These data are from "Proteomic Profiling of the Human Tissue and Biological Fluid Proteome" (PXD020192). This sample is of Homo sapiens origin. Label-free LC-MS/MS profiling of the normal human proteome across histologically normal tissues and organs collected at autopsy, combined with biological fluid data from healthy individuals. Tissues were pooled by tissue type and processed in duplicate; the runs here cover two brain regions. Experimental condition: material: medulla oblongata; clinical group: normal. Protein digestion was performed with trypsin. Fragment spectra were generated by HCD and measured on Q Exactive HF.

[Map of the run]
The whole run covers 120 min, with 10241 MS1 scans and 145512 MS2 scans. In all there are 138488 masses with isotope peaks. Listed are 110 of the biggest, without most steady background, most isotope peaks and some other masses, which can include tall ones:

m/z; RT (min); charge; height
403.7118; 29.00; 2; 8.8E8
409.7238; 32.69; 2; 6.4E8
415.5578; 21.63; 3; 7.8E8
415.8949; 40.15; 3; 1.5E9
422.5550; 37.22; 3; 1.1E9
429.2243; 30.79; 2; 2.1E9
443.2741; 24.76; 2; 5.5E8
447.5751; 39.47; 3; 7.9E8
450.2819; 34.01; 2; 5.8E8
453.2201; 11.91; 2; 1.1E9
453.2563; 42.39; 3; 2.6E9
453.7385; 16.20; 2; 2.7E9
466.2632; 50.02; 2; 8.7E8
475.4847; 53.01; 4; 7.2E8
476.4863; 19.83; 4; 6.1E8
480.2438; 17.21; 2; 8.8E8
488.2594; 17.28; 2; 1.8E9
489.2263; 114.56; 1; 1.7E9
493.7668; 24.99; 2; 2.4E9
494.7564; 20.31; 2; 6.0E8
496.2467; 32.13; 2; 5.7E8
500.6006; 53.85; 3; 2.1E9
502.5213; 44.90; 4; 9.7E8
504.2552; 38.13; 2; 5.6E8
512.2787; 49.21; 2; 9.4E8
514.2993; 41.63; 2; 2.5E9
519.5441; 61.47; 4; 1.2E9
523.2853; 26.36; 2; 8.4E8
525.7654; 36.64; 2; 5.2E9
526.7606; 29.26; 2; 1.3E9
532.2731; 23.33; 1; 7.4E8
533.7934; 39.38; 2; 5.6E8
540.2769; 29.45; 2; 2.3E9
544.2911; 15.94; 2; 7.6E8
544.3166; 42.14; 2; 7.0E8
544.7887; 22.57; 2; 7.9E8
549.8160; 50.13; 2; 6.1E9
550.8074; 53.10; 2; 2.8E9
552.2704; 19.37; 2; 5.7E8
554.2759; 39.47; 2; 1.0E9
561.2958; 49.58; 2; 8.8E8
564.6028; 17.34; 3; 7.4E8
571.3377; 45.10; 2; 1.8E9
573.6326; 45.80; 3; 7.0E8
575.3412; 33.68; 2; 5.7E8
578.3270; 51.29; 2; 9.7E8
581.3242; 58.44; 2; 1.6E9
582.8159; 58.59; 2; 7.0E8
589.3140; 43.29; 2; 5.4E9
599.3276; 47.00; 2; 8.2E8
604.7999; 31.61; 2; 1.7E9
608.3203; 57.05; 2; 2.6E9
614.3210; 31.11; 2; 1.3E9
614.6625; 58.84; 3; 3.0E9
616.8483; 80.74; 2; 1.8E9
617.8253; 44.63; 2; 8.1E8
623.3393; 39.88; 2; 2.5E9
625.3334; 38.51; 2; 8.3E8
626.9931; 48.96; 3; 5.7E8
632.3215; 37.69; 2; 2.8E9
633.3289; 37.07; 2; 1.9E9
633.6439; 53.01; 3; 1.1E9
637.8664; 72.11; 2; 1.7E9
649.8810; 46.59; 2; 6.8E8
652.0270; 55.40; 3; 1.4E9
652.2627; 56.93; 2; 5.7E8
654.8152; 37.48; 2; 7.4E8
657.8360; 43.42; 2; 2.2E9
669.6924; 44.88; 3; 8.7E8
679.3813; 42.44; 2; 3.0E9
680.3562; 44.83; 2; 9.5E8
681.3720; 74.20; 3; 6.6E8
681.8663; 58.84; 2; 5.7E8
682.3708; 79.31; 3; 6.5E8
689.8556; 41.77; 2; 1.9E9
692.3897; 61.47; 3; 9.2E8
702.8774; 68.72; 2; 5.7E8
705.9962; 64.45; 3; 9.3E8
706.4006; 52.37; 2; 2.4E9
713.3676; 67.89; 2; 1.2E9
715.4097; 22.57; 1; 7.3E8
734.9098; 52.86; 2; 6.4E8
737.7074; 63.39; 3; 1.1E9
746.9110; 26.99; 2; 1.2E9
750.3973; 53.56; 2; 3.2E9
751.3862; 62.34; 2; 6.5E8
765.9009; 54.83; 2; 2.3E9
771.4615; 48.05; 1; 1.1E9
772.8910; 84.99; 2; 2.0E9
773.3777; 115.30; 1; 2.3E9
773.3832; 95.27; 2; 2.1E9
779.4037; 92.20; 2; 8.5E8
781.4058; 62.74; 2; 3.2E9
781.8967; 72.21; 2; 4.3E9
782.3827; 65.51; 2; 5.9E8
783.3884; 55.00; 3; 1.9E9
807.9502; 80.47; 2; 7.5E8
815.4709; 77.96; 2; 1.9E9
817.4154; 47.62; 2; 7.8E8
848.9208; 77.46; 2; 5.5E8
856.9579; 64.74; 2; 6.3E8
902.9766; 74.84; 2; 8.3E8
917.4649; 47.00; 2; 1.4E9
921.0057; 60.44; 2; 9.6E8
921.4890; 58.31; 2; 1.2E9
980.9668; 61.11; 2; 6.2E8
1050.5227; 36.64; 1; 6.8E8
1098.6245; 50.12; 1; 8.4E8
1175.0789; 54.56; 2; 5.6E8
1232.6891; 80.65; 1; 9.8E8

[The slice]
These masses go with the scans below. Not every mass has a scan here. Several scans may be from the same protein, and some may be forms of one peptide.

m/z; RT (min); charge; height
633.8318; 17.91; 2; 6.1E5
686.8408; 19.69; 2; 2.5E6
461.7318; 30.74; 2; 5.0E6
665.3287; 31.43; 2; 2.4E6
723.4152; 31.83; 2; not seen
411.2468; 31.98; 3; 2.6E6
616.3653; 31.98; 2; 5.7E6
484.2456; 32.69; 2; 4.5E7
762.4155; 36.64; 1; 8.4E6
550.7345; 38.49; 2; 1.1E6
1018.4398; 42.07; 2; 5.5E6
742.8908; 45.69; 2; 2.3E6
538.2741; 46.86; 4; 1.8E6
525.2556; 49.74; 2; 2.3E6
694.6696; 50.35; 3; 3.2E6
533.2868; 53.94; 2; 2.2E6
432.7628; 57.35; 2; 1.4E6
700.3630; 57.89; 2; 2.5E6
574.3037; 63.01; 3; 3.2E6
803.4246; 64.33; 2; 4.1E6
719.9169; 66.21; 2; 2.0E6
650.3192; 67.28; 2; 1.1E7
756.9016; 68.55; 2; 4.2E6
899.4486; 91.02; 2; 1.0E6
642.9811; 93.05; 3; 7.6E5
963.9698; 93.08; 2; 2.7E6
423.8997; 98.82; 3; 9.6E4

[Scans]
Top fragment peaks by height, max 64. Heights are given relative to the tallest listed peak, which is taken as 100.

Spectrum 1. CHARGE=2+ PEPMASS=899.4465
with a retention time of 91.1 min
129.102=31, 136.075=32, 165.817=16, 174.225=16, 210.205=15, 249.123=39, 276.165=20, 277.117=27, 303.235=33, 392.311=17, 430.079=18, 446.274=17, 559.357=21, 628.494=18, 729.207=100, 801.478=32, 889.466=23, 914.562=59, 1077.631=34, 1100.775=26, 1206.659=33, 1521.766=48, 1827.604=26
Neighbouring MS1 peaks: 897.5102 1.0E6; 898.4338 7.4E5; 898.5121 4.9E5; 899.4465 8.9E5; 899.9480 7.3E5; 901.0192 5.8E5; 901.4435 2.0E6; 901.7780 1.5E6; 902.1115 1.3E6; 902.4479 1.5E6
Peak assignments: y2 (276.165); y4 (446.274); y5 (559.357); y7 (801.478); y8 (914.562); y9 (1077.631); y10 (1206.659); y13 (1521.766); b2 (277.117); a2 (249.123); Y immonium (136.075)
Best hit: FEGEEEYLEILGITR
Reliability: 99%
Protein: Limbic system-associated membrane protein (LSAMP, Q13449)

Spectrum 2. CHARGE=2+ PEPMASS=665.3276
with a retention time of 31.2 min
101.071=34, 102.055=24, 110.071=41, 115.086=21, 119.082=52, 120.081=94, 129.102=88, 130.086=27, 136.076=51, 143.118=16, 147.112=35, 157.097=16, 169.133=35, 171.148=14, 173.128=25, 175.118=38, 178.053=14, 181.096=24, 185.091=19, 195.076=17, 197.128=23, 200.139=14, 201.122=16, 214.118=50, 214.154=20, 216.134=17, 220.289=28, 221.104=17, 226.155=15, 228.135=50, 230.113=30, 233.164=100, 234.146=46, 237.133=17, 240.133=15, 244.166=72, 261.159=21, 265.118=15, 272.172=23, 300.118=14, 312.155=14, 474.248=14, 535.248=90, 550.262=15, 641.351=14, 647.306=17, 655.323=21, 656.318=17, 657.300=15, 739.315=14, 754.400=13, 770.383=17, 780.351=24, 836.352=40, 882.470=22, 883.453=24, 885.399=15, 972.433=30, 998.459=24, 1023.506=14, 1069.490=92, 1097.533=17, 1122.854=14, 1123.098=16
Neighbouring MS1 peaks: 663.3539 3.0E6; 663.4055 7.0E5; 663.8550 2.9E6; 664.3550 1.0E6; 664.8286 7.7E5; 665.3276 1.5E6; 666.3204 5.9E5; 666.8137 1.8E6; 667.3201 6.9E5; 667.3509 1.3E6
Peak assignments: y1 (147.112); y2 (234.146); y6 (657.300); y7 (770.383); y8 (885.399); y9 (972.433); y10 (1069.490); y10^2 (535.248); b2 (261.159); y1-H2O (129.102); y1-NH3 (130.086); y2-H2O (216.134); a2 (233.164); prec-H2O^2 (656.318); int(PSD) (300.118); int(PSDLH) (550.262); H immonium (110.071); F immonium (120.081)
Best hit: FLPSDLHNGDSK
Reliability: 99%
Protein: Sulfotransferase 4A1 (SULT4A1, Q9BR01)

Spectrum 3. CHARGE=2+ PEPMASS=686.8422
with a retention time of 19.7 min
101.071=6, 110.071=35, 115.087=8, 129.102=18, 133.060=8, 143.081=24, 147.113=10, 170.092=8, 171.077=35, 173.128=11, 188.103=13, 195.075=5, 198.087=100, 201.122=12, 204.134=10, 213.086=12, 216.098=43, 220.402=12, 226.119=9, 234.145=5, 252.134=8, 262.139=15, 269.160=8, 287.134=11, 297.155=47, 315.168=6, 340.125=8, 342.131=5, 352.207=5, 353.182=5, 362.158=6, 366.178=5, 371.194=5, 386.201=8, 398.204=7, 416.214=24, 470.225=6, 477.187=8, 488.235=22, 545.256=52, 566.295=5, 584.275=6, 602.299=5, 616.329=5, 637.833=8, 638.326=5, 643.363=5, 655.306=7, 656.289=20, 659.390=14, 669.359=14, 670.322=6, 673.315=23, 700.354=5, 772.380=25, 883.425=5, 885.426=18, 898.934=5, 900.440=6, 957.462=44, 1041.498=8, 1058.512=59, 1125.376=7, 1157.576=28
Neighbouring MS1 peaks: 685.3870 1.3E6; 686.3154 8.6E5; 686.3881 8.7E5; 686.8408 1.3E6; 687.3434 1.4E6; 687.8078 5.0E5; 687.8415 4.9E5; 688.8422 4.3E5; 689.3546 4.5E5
Peak assignments: y1 (147.113); y2 (262.139); y4 (488.235); y5 (545.256); y6 (673.315); y7 (772.380); y8 (900.440); y9 (957.462); y10 (1058.512); y11 (1157.576); b2 (216.098); b3 (315.168); b4 (416.214); y1-H2O (129.102); y4-H2O (470.225); y6-H2O (655.306); y6-NH3 (656.289); b2-H2O (198.087); b3-H2O (297.155); b4-H2O (398.204); a2 (188.103); int(TV-CO) (173.128); int(TV) (201.122); int(TGQ) (287.134); int(PED) (342.131); int(VTGQ) (386.201); Q immonium (101.071)
Best hit: (+57.02)-GTVTGQVQGPEDK
Reliability: 65%
Protein: Acylphosphatase-2 (ACYP2, P14621), if the peptide is right

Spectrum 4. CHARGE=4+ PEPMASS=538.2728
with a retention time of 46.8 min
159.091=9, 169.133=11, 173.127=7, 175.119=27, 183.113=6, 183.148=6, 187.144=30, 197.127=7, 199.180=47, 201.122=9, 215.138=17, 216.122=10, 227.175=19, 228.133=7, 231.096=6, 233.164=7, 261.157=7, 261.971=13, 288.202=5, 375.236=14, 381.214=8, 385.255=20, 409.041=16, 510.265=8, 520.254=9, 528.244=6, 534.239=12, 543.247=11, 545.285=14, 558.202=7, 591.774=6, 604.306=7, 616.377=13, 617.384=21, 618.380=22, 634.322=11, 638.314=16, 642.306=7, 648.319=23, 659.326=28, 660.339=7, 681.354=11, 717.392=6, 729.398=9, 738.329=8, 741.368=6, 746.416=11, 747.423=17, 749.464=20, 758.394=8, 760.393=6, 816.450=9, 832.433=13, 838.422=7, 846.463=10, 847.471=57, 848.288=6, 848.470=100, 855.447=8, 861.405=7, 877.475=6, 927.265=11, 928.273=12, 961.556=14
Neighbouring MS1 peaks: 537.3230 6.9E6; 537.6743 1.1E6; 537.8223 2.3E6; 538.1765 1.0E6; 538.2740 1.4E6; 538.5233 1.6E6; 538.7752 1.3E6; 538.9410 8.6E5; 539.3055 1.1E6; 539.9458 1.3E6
Peak assignments: y1 (175.119); y2 (288.202); y3 (385.255); y4 (545.285); y5 (659.326); y6 (758.394); y7 (855.447); b7 (861.405); b9^2 (543.247); b10^2 (591.774); b11^2 (648.319); y5-NH3 (642.306); y6-NH3 (741.368); y7-NH3 (838.422); b9-H2O^2 (534.239)
Best hit: AEHHC(+57.02)LLHSPIPVNC(+57.02)PIR
Reliability: 99%
Protein: Palmitoyl-protein thioesterase ABHD10, mitochondrial (ABHD10, Q9NUJ1)

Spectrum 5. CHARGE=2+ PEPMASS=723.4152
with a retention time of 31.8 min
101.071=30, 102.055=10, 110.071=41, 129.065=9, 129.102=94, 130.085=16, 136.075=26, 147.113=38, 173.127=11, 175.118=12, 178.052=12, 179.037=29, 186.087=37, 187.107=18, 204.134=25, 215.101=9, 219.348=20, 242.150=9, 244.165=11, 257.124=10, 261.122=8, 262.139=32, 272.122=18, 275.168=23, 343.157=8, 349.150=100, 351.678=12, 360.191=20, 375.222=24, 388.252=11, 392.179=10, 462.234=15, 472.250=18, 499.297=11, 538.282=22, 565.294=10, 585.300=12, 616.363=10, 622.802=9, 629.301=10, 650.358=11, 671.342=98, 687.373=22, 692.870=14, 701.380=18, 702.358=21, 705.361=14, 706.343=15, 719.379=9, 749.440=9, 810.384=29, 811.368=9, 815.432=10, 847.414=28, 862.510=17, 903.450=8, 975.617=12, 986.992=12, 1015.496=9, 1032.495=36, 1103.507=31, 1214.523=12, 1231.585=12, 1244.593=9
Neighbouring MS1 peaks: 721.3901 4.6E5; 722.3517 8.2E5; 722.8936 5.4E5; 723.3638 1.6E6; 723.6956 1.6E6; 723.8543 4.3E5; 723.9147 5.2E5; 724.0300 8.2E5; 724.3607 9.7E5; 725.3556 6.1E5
Peak assignments: y1 (147.113); y4 (499.297); y6 (749.440); y6^2 (375.222); y7 (862.510); y8 (975.617); y11^2 (616.363); b2 (215.101); b3 (272.122); b4 (343.157); b12^2 (650.358); y1-H2O (129.102); y1-NH3 (130.085); a2 (187.107); Q immonium (101.071); H immonium (110.071)
Best hit: DVGAQILLHSHKK
Reliability: 99%
Protein: Cytosolic non-specific dipeptidase (CNDP2, Q96KP4)

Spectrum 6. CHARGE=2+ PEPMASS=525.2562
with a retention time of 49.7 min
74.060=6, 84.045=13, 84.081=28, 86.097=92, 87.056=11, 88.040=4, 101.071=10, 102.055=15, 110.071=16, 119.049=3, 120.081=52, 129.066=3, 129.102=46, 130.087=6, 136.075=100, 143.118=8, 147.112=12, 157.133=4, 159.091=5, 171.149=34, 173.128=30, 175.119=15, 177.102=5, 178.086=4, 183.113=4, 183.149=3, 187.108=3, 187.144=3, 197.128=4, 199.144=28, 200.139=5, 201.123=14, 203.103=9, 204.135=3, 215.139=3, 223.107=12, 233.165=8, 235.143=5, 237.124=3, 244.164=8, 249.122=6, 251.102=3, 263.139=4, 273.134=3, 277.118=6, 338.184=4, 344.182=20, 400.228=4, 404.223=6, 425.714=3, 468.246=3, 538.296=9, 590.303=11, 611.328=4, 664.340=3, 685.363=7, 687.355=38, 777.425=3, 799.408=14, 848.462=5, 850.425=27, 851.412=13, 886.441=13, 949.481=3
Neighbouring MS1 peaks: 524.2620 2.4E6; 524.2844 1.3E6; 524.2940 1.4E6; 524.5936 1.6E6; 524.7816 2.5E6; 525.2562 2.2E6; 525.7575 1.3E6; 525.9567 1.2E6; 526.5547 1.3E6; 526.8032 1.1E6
Peak assignments: y2 (338.184); y4 (538.296); y5 (685.363); y6 (799.408); y7 (886.441); b2 (251.102); b7-H2O (850.425); b7-NH3 (851.412); b7-H2O^2 (425.714); a2 (223.107); int(SI-CO) (173.128); int(SI-H2O) (183.113); int(SI) (201.123); L/I immonium (86.097); N immonium (87.056); F immonium (120.081); Y immonium (136.075)
Best hit: YSNFSIRY
Reliability: 75%
Protein: Acylphosphatase-2 (ACYP2, P14621), if the peptide is right

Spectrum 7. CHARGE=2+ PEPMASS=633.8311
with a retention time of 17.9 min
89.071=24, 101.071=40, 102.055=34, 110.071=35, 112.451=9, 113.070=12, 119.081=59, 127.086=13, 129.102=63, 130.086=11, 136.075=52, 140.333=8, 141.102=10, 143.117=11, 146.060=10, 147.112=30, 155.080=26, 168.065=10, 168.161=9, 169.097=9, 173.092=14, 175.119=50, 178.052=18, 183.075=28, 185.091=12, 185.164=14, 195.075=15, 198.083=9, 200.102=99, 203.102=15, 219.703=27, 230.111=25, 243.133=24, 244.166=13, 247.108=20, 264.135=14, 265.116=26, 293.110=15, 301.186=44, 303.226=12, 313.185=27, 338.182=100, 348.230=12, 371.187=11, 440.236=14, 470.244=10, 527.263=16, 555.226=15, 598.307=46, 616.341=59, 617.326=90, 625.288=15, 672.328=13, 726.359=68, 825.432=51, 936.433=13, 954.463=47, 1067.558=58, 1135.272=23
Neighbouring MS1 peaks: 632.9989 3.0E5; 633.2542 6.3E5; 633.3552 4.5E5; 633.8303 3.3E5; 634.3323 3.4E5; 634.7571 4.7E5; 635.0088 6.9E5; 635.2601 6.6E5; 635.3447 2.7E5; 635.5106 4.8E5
Peak assignments: y1 (175.119); y3 (440.236); y4 (527.263); y5 (598.307); y6 (726.359); y7 (825.432); y8 (954.463); y9 (1067.558); b2 (200.102); b3 (313.185); b2-NH3 (183.075); Q immonium (101.071); E immonium (102.055); H immonium (110.071)
Best hit: AQLEVQASQHR
Reliability: 99%
Protein: CAP-Gly domain-containing linker protein 2 (CLIP2, Q9UDT6)

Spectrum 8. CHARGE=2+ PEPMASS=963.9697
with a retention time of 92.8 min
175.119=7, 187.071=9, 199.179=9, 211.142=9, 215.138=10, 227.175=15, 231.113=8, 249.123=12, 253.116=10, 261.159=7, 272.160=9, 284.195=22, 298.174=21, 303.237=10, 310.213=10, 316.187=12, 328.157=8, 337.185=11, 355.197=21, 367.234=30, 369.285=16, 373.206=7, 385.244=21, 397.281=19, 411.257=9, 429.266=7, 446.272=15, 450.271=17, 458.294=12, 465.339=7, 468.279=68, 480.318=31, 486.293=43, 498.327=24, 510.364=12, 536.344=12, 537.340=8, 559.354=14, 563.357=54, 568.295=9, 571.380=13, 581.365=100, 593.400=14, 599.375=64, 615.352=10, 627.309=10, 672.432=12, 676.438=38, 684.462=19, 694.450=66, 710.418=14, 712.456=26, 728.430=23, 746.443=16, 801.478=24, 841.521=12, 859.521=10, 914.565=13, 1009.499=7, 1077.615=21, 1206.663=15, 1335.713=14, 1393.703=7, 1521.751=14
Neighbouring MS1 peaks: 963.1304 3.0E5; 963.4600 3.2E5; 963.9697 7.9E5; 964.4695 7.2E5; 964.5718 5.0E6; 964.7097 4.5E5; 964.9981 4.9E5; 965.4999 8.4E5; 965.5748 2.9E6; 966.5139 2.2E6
Relative to scan 1, this peptide measures about 129.05 Da heavier. Recurring here: that scan's y4, y5, y7, y8, y9, y10 and y13.
Peak assignments: y1 (175.119); y4 (446.272); y5 (559.354); y6 (672.432); y7 (801.478); y8 (914.565); y9 (1077.615); y10 (1206.663); y11 (1335.713); y13 (1521.751); a2 (249.123)
Best hit: EFEGEEEYLEILGITR
Reliability: 90%
Protein: Limbic system-associated membrane protein (LSAMP, Q13449)

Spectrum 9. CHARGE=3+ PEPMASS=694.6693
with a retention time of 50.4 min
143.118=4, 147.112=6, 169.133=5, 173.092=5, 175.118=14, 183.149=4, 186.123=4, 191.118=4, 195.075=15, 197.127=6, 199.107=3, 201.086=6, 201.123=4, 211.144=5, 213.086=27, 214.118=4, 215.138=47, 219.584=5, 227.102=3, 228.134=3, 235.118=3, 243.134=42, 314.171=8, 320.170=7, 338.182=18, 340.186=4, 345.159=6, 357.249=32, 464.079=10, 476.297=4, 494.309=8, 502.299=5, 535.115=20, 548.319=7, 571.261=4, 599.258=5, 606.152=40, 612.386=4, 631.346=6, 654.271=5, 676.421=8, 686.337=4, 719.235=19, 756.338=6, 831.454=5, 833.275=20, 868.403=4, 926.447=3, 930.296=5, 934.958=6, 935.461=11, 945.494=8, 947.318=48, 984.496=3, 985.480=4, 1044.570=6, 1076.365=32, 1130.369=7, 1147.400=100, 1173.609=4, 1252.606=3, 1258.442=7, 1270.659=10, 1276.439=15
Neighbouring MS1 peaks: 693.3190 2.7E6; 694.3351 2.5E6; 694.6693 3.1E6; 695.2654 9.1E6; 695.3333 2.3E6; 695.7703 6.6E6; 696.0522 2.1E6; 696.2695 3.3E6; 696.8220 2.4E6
Peak assignments: y1 (147.112); y15^2 (756.338); b2 (214.118); b3 (345.159); a2 (186.123)
Best hit: NVMLLPVGSADDGAHSQNEK
Reliability: 90%
Protein: Cytosolic non-specific dipeptidase (CNDP2, Q96KP4)

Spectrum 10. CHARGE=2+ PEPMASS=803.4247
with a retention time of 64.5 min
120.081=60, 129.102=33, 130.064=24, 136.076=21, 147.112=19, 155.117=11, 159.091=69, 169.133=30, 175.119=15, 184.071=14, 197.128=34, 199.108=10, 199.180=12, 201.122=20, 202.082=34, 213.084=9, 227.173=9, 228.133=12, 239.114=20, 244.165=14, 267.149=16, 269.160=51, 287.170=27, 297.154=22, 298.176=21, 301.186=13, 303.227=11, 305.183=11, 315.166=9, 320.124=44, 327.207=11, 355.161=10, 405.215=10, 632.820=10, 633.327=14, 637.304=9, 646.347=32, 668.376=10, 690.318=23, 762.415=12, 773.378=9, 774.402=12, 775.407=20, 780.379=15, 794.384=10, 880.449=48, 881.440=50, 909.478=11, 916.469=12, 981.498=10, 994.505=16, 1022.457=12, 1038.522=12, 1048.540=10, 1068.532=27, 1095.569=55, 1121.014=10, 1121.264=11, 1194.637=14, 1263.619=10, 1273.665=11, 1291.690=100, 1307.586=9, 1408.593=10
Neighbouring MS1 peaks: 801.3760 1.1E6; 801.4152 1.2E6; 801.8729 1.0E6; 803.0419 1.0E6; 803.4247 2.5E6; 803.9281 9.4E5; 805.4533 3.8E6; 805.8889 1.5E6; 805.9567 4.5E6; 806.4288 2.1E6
Peak assignments: y1 (147.112); y3 (305.183); y6 (633.327); y7 (780.379); y8 (881.440); y9 (994.505); y10 (1095.569); y11 (1194.637); y12 (1291.690); y12^2 (646.347); b3 (202.082); b4 (315.166); y1-H2O (129.102); y3-H2O (287.170); y12-H2O (1273.665); b3-H2O (184.071); b4-H2O (297.154); int(SIP) (298.176); F immonium (120.081)
Best hit: GGSIPVTLTFQEATGK
Reliability: 99%
Protein: Cytosolic non-specific dipeptidase (CNDP2, Q96KP4)

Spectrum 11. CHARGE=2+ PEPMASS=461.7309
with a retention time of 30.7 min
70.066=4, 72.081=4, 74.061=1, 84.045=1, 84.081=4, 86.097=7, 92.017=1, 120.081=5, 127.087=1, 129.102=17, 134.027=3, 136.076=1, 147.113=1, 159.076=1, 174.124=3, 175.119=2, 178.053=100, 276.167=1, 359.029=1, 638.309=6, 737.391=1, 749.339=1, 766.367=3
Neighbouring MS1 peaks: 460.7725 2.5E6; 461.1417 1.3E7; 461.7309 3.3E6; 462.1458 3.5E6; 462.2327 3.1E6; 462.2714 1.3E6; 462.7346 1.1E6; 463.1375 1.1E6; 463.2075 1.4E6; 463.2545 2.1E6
Peak assignments: y1 (175.119); y5 (638.309); y6 (766.367); y6-NH3 (749.339); a1 (129.102); V immonium (72.081); Q-NH3 immonium (84.045); F immonium (120.081)
Best hit: (+57.02)-VQGVC(+57.02)FR
Reliability: 75%
Protein: Acylphosphatase-2 (ACYP2, P14621), if the peptide is right

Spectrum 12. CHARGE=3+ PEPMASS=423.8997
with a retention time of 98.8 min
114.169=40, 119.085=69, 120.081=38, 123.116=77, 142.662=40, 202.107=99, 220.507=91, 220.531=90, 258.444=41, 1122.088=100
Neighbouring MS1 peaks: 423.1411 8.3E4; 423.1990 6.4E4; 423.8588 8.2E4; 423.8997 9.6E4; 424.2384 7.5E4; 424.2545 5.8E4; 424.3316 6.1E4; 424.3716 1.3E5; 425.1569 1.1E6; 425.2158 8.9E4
Peak assignments: none made
Best hit: no peptide assigned

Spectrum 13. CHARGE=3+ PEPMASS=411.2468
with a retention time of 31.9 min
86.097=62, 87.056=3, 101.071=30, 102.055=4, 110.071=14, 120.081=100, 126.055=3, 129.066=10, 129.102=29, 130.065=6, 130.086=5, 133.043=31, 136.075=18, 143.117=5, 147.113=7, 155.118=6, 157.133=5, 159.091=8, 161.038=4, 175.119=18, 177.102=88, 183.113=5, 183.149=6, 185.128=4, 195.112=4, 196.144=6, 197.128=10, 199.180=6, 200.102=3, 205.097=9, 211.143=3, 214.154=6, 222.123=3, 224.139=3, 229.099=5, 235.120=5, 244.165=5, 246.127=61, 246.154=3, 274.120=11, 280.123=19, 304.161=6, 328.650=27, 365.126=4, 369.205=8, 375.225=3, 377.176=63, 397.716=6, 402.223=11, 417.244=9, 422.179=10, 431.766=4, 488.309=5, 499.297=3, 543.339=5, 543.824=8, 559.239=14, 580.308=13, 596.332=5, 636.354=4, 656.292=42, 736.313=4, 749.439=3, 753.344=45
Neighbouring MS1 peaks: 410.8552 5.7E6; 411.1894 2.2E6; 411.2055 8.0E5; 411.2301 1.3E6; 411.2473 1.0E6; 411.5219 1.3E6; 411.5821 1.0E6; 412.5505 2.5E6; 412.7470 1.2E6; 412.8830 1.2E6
Relative to scan 5, this peptide measures about 214.10 Da lighter. Recurring here: that scan's y1, y4, y6 and y6^2.
Peak assignments: y1 (147.113); y4 (499.297); y5 (636.354); y6 (749.439); y6^2 (375.225); y7^2 (431.766); y8^2 (488.309); b2 (129.066); y1-H2O (129.102); y1-NH3 (130.086); y9-H2O^2 (543.339); y9-NH3^2 (543.824); b8-NH3^2 (402.223); a2 (101.071); L/I immonium (86.097); H immonium (110.071)
Best hit: GAQILLHSHKK
Reliability: 90%
Protein: Cytosolic non-specific dipeptidase (CNDP2, Q96KP4)

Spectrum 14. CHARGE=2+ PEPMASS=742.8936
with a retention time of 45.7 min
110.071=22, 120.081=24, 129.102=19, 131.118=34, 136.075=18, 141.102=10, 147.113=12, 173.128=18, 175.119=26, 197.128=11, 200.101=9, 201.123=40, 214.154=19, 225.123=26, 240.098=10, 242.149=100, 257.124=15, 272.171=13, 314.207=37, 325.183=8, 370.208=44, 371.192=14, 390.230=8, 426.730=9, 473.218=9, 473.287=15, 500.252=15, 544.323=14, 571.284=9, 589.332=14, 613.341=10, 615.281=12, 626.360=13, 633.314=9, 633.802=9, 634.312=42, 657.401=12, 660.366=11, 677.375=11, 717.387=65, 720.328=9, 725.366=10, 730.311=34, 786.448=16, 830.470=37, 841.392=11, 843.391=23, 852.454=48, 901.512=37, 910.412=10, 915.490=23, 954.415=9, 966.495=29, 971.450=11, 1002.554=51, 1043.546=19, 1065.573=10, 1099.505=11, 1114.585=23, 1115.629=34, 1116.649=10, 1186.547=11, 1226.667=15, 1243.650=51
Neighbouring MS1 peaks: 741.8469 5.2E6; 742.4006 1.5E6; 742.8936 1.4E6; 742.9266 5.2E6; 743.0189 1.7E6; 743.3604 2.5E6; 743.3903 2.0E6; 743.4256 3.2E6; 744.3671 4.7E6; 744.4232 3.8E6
Peak assignments: y1 (175.119); y4 (473.287); y5 (544.323); y6 (657.401); y7 (786.448); y8 (915.490); y9 (1043.546); y10 (1114.585); b2 (242.149); b3 (371.192); b2-NH3 (225.123); a2 (214.154)
Best hit: LQEAQEELAGLQR
Reliability: 90%
Protein: CAP-Gly domain-containing linker protein 2 (CLIP2, Q9UDT6)
Likely also present: IQQLTALGAAQATAK (2+), giving y1 (147.113); b3 (370.208); y6 (589.332); y7 (660.366); y8 (717.387); y9 (830.470); y10 (901.512); y11 (1002.554)

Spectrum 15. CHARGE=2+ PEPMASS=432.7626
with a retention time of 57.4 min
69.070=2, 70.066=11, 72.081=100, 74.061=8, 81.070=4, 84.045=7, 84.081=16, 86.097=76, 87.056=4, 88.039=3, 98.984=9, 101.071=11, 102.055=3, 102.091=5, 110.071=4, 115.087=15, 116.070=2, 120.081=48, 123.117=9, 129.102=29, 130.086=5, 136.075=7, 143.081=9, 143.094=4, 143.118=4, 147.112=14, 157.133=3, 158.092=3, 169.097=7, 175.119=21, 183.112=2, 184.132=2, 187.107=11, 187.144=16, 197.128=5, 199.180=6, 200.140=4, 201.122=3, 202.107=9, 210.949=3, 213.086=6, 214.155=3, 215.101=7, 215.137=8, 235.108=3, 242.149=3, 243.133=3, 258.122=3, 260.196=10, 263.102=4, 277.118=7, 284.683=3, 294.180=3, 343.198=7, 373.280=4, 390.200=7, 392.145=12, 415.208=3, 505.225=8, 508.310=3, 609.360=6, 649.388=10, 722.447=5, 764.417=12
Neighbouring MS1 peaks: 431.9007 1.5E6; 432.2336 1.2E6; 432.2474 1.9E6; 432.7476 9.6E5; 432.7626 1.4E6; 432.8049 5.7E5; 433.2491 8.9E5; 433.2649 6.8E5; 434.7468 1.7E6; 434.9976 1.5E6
Peak assignments: y1 (147.112); y2 (294.180); y4 (508.310); y5 (609.360); y6 (722.447); b2 (143.081); y1-H2O (129.102); y1-NH3 (130.086); a2 (115.087); T immonium (74.061); K-NH3 immonium (84.081); L/I immonium (86.097); F immonium (120.081)
Best hit: AALTTLFK
Reliability: 98%
Protein: Cytosolic non-specific dipeptidase (CNDP2, Q96KP4)

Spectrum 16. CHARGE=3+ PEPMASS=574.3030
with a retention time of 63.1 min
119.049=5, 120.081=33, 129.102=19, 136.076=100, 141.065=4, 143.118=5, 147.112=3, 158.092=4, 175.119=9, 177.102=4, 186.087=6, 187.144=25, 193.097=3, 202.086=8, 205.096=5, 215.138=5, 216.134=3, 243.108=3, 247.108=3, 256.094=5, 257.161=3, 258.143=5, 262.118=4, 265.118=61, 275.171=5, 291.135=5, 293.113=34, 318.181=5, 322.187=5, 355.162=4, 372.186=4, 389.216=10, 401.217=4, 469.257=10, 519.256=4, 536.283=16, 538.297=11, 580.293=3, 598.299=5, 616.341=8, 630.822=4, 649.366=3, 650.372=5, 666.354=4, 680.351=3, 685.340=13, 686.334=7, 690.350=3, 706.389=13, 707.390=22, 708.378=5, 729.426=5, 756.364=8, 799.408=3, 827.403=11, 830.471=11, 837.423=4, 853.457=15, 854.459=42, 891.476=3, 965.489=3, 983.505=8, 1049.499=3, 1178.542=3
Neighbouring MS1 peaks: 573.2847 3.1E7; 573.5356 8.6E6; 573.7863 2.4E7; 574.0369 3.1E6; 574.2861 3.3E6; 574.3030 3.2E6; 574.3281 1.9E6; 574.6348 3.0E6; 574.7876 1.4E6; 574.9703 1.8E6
Peak assignments: y4 (538.297); y6 (799.408); y8 (1049.499); y9 (1178.542); b2 (215.138); a2 (187.144); F immonium (120.081); Y immonium (136.076)
Best hit: TISKLEYSNFSIRY
Reliability: 90%
Protein: Acylphosphatase-2 (ACYP2, P14621)
Likely also present: YEFGIFNQK (2+), giving y1 (147.112); y2 (275.171); b2 (293.113); y4 (536.283); y5 (649.366); y6 (706.389); y7 (853.457)

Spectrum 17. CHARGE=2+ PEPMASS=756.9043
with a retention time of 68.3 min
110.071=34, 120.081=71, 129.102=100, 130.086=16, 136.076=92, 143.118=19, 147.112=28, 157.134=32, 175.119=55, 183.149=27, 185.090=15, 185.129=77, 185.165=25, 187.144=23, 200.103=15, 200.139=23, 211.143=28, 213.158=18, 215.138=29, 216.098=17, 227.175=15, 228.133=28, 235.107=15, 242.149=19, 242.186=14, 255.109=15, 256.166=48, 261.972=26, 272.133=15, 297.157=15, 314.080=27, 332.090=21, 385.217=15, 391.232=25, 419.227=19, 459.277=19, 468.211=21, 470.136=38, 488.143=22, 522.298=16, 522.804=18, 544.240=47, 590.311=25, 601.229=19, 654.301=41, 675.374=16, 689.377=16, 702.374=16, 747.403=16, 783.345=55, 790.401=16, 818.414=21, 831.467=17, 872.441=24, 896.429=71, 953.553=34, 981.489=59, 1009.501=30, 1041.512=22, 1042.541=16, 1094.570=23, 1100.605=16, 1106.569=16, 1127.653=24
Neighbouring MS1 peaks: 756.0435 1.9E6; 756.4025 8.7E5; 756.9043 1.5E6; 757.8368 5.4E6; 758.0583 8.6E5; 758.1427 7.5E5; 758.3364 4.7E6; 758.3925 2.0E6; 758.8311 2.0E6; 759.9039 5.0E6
Peak assignments: y5 (590.311); y6 (689.377); y7 (818.414); y8 (981.489); y9 (1094.570); b2 (185.129); b3 (256.166); b4 (419.227); a2 (157.134); a4 (391.232); Y immonium (136.076)
Best hit: LAAYLYEVSQLKD
Reliability: 99%
Protein: Cytosolic non-specific dipeptidase (CNDP2, Q96KP4)

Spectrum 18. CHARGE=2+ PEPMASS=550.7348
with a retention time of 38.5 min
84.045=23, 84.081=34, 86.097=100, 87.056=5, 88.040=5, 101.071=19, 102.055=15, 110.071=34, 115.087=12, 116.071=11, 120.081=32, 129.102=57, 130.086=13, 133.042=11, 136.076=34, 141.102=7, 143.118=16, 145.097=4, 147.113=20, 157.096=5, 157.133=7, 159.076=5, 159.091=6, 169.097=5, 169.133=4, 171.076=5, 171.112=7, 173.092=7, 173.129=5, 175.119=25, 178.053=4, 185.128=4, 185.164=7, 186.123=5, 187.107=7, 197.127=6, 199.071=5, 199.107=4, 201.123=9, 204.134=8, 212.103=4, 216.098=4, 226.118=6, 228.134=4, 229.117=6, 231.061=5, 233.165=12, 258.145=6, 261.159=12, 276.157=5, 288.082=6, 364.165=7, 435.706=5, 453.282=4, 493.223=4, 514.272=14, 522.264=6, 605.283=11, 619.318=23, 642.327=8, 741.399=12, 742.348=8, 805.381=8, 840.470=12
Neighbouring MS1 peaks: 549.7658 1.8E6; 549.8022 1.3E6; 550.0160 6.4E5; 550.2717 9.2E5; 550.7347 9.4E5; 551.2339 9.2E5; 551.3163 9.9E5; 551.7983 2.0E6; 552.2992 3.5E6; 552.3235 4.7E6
Peak assignments: y1 (147.113); y2 (276.157); y5 (605.283); y6 (742.348); y8^2 (435.706); y9^2 (493.223); b2 (231.061); b3 (288.082); y1-H2O (129.102); y1-NH3 (130.086); y2-H2O (258.145); a1 (88.040); E-H2O immonium (84.045); K-NH3 immonium (84.081); N immonium (87.056); Q immonium (101.071); E immonium (102.055); H immonium (110.071)
Best hit: DDGAHSQNEK
Reliability: 95%
Protein: Cytosolic non-specific dipeptidase (CNDP2, Q96KP4)

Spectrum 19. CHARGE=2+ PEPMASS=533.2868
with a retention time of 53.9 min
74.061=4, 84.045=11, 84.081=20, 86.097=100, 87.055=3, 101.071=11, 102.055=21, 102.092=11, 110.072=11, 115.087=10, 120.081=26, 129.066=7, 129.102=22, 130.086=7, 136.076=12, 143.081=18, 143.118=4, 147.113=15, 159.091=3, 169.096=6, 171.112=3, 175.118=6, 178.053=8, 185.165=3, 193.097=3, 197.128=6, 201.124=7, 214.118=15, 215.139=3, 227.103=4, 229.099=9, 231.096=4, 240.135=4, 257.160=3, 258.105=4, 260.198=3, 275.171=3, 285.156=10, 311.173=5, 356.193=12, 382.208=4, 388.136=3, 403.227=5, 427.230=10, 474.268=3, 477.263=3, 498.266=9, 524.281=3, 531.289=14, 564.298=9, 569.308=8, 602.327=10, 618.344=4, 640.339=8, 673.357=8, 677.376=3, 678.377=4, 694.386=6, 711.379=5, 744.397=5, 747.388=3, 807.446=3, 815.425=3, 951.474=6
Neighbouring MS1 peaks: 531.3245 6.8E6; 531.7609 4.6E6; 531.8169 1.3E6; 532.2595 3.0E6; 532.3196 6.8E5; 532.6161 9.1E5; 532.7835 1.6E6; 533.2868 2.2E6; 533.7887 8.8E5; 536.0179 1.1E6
Peak assignments: b2 (143.081); b3 (214.118); b4 (285.156); b5 (356.193); b6 (427.230); b7 (498.266); b8 (569.308); b9 (640.339); b10 (711.379); y2-H2O (169.096); a2 (115.087); a4 (257.160); prec-H2O^2 (524.281)
Best hit: AAAAAAAAAAAPPA
Reliability: 95%
Protein: Caskin-1 (CASKIN1, Q8WXD9) (or a close relative)

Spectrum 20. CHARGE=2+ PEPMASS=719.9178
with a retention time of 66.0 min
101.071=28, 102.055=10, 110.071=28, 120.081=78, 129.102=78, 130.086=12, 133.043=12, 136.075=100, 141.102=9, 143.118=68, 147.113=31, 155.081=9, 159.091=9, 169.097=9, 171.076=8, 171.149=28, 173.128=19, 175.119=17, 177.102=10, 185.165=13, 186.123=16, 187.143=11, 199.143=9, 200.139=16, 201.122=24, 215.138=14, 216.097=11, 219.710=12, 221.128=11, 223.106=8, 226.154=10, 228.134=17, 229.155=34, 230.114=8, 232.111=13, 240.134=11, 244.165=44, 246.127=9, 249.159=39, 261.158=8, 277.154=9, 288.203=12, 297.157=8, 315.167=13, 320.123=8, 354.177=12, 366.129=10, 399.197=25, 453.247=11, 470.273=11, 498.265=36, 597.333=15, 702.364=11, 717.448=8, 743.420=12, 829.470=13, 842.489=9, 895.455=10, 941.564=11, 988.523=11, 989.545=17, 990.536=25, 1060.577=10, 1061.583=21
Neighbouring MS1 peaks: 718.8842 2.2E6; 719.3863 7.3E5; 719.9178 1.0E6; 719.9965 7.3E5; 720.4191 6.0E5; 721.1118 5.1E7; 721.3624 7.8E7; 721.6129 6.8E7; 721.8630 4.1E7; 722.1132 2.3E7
Peak assignments: y2 (229.155); y7 (743.420); y8 (842.489); y9 (941.564); b2 (228.134); b4 (399.197); b5 (498.265); b6 (597.333); a1 (143.118); a2 (200.139); a5 (470.273); E immonium (102.055)
Best hit: (+57.02)-LGGNVVVSLEGKPL
Reliability: 40%
Protein: Cofilin-2 (CFL2, Q9Y281), if the peptide is right

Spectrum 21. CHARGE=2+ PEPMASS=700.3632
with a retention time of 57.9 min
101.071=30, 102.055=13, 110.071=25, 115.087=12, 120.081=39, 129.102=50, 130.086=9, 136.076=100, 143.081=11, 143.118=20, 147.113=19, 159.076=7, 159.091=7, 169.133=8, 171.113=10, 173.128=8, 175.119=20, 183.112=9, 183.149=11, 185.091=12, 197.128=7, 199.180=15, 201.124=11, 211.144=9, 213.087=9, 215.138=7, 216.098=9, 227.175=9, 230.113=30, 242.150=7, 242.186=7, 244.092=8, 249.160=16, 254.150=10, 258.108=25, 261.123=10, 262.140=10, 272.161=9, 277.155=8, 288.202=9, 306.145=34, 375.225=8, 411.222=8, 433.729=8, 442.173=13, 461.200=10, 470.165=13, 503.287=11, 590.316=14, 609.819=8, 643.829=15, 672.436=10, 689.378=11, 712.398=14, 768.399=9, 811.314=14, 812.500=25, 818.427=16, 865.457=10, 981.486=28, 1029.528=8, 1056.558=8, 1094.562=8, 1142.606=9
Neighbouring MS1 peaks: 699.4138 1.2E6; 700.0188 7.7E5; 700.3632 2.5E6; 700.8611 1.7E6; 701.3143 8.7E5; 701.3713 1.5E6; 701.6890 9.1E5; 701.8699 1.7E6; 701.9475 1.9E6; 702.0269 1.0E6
Compared with scan 17, the neutral mass is about 113.08 Da lighter. The peaks in common include that scan's y5, y6, y7, y8 and y9. Moved by the same mass: scan 17's b3 to 143.081 (b2 here), b4 to 306.145 (b3 here).
Peak assignments: y2 (262.140); y3 (375.225); y4 (503.287); y5 (590.316); y6 (689.378); y7 (818.427); y8 (981.486); y9 (1094.562); b2 (143.081); b3 (306.145); a2 (115.087); Q immonium (101.071); E immonium (102.055); Y immonium (136.076)
Best hit: AAYLYEVSQLKD
Reliability: 99%
Protein: Cytosolic non-specific dipeptidase (CNDP2, Q96KP4)

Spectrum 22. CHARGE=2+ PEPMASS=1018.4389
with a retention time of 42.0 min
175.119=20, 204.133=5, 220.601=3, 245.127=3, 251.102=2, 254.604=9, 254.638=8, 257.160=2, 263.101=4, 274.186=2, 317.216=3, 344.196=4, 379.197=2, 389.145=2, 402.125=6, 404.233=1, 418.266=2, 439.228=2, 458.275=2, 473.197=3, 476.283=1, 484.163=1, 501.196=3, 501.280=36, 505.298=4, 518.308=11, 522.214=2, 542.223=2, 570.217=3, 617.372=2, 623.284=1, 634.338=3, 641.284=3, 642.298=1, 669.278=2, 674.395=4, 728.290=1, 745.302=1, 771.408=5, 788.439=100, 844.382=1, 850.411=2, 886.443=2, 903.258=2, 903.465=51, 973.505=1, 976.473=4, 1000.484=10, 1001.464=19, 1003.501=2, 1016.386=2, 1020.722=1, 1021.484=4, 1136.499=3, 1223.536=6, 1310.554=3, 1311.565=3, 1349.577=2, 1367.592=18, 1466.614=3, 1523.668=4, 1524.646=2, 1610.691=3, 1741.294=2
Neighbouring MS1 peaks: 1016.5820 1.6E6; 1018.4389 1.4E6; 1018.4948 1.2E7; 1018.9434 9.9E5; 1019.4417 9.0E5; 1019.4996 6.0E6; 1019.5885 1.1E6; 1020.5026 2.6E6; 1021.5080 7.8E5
Peak assignments: y2 (204.133); y3 (317.216); y4 (418.266); y5 (505.298); y6 (634.338); y8 (850.411); y10 (1021.484); y11 (1136.499); y12 (1223.536); y13 (1310.554); y14 (1367.592); y16 (1523.668); y17 (1610.691); b2 (263.101); b5 (570.217); b6 (669.278); y14-H2O (1349.577); a5 (542.223); y13 13C (1311.565)
Best hit: FDYSGVGSSDGNSEESTLGK
Reliability: 99%
Protein: Palmitoyl-protein thioesterase ABHD10, mitochondrial (ABHD10, Q9NUJ1)

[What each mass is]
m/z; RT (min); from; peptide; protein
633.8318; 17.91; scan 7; AQLEVQASQHR; CLIP2
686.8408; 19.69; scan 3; (+57.02)-GTVTGQVQGPEDK (uncertain); ACYP2, if the peptide is right
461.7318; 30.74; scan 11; (+57.02)-VQGVC(+57.02)FR (uncertain); ACYP2, if the peptide is right
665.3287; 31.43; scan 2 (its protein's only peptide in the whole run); FLPSDLHNGDSK; SULT4A1 (rests on one peptide)
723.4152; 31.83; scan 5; DVGAQILLHSHKK; CNDP2
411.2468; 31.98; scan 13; GAQILLHSHKK; CNDP2
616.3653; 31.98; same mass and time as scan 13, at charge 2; GAQILLHSHKK; CNDP2
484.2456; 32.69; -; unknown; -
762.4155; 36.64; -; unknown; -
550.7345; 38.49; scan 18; DDGAHSQNEK; CNDP2
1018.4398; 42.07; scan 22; FDYSGVGSSDGNSEESTLGK; ABHD10
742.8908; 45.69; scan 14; LQEAQEELAGLQR; CLIP2
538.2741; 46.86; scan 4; AEHHC(+57.02)LLHSPIPVNC(+57.02)PIR; ABHD10
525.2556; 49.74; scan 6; YSNFSIRY (uncertain); ACYP2, if the peptide is right
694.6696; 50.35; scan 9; NVMLLPVGSADDGAHSQNEK; CNDP2
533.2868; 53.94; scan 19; AAAAAAAAAAAPPA; CASKIN1 (or a close relative)
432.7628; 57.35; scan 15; AALTTLFK; CNDP2
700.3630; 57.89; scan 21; AAYLYEVSQLKD; CNDP2
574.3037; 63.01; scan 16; TISKLEYSNFSIRY; ACYP2
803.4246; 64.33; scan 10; GGSIPVTLTFQEATGK; CNDP2
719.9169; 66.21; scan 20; (+57.02)-LGGNVVVSLEGKPL (only a guess); CFL2, if the peptide is right
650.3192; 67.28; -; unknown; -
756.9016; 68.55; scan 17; LAAYLYEVSQLKD; CNDP2
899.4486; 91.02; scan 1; FEGEEEYLEILGITR; LSAMP
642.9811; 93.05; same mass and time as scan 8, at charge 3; EFEGEEEYLEILGITR; LSAMP
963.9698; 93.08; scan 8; EFEGEEEYLEILGITR; LSAMP
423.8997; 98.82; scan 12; unknown; -

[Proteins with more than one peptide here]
- Scans 1 and 8: 2 peptides of Limbic system-associated membrane protein (LSAMP, Q13449). These scans cover residues 174-189 of its 338 residues.
- Scans 4 and 22: 2 peptides of Palmitoyl-protein thioesterase ABHD10, mitochondrial (ABHD10, Q9NUJ1). These scans cover residues 110-129 and 225-242 of its 306 residues.
- Scans 5, 9, 10, 13, 15, 17, 18 and 21: 8 peptides of Cytosolic non-specific dipeptidase (CNDP2, Q96KP4). These scans cover residues 2-9, 290-302, 415-450 and 463-475 of its 475 residues.
- Scans 7 and 14: 2 peptides of CAP-Gly domain-containing linker protein 2 (CLIP2, Q9UDT6). These scans cover residues 689-701 and 705-715 of its 1046 residues.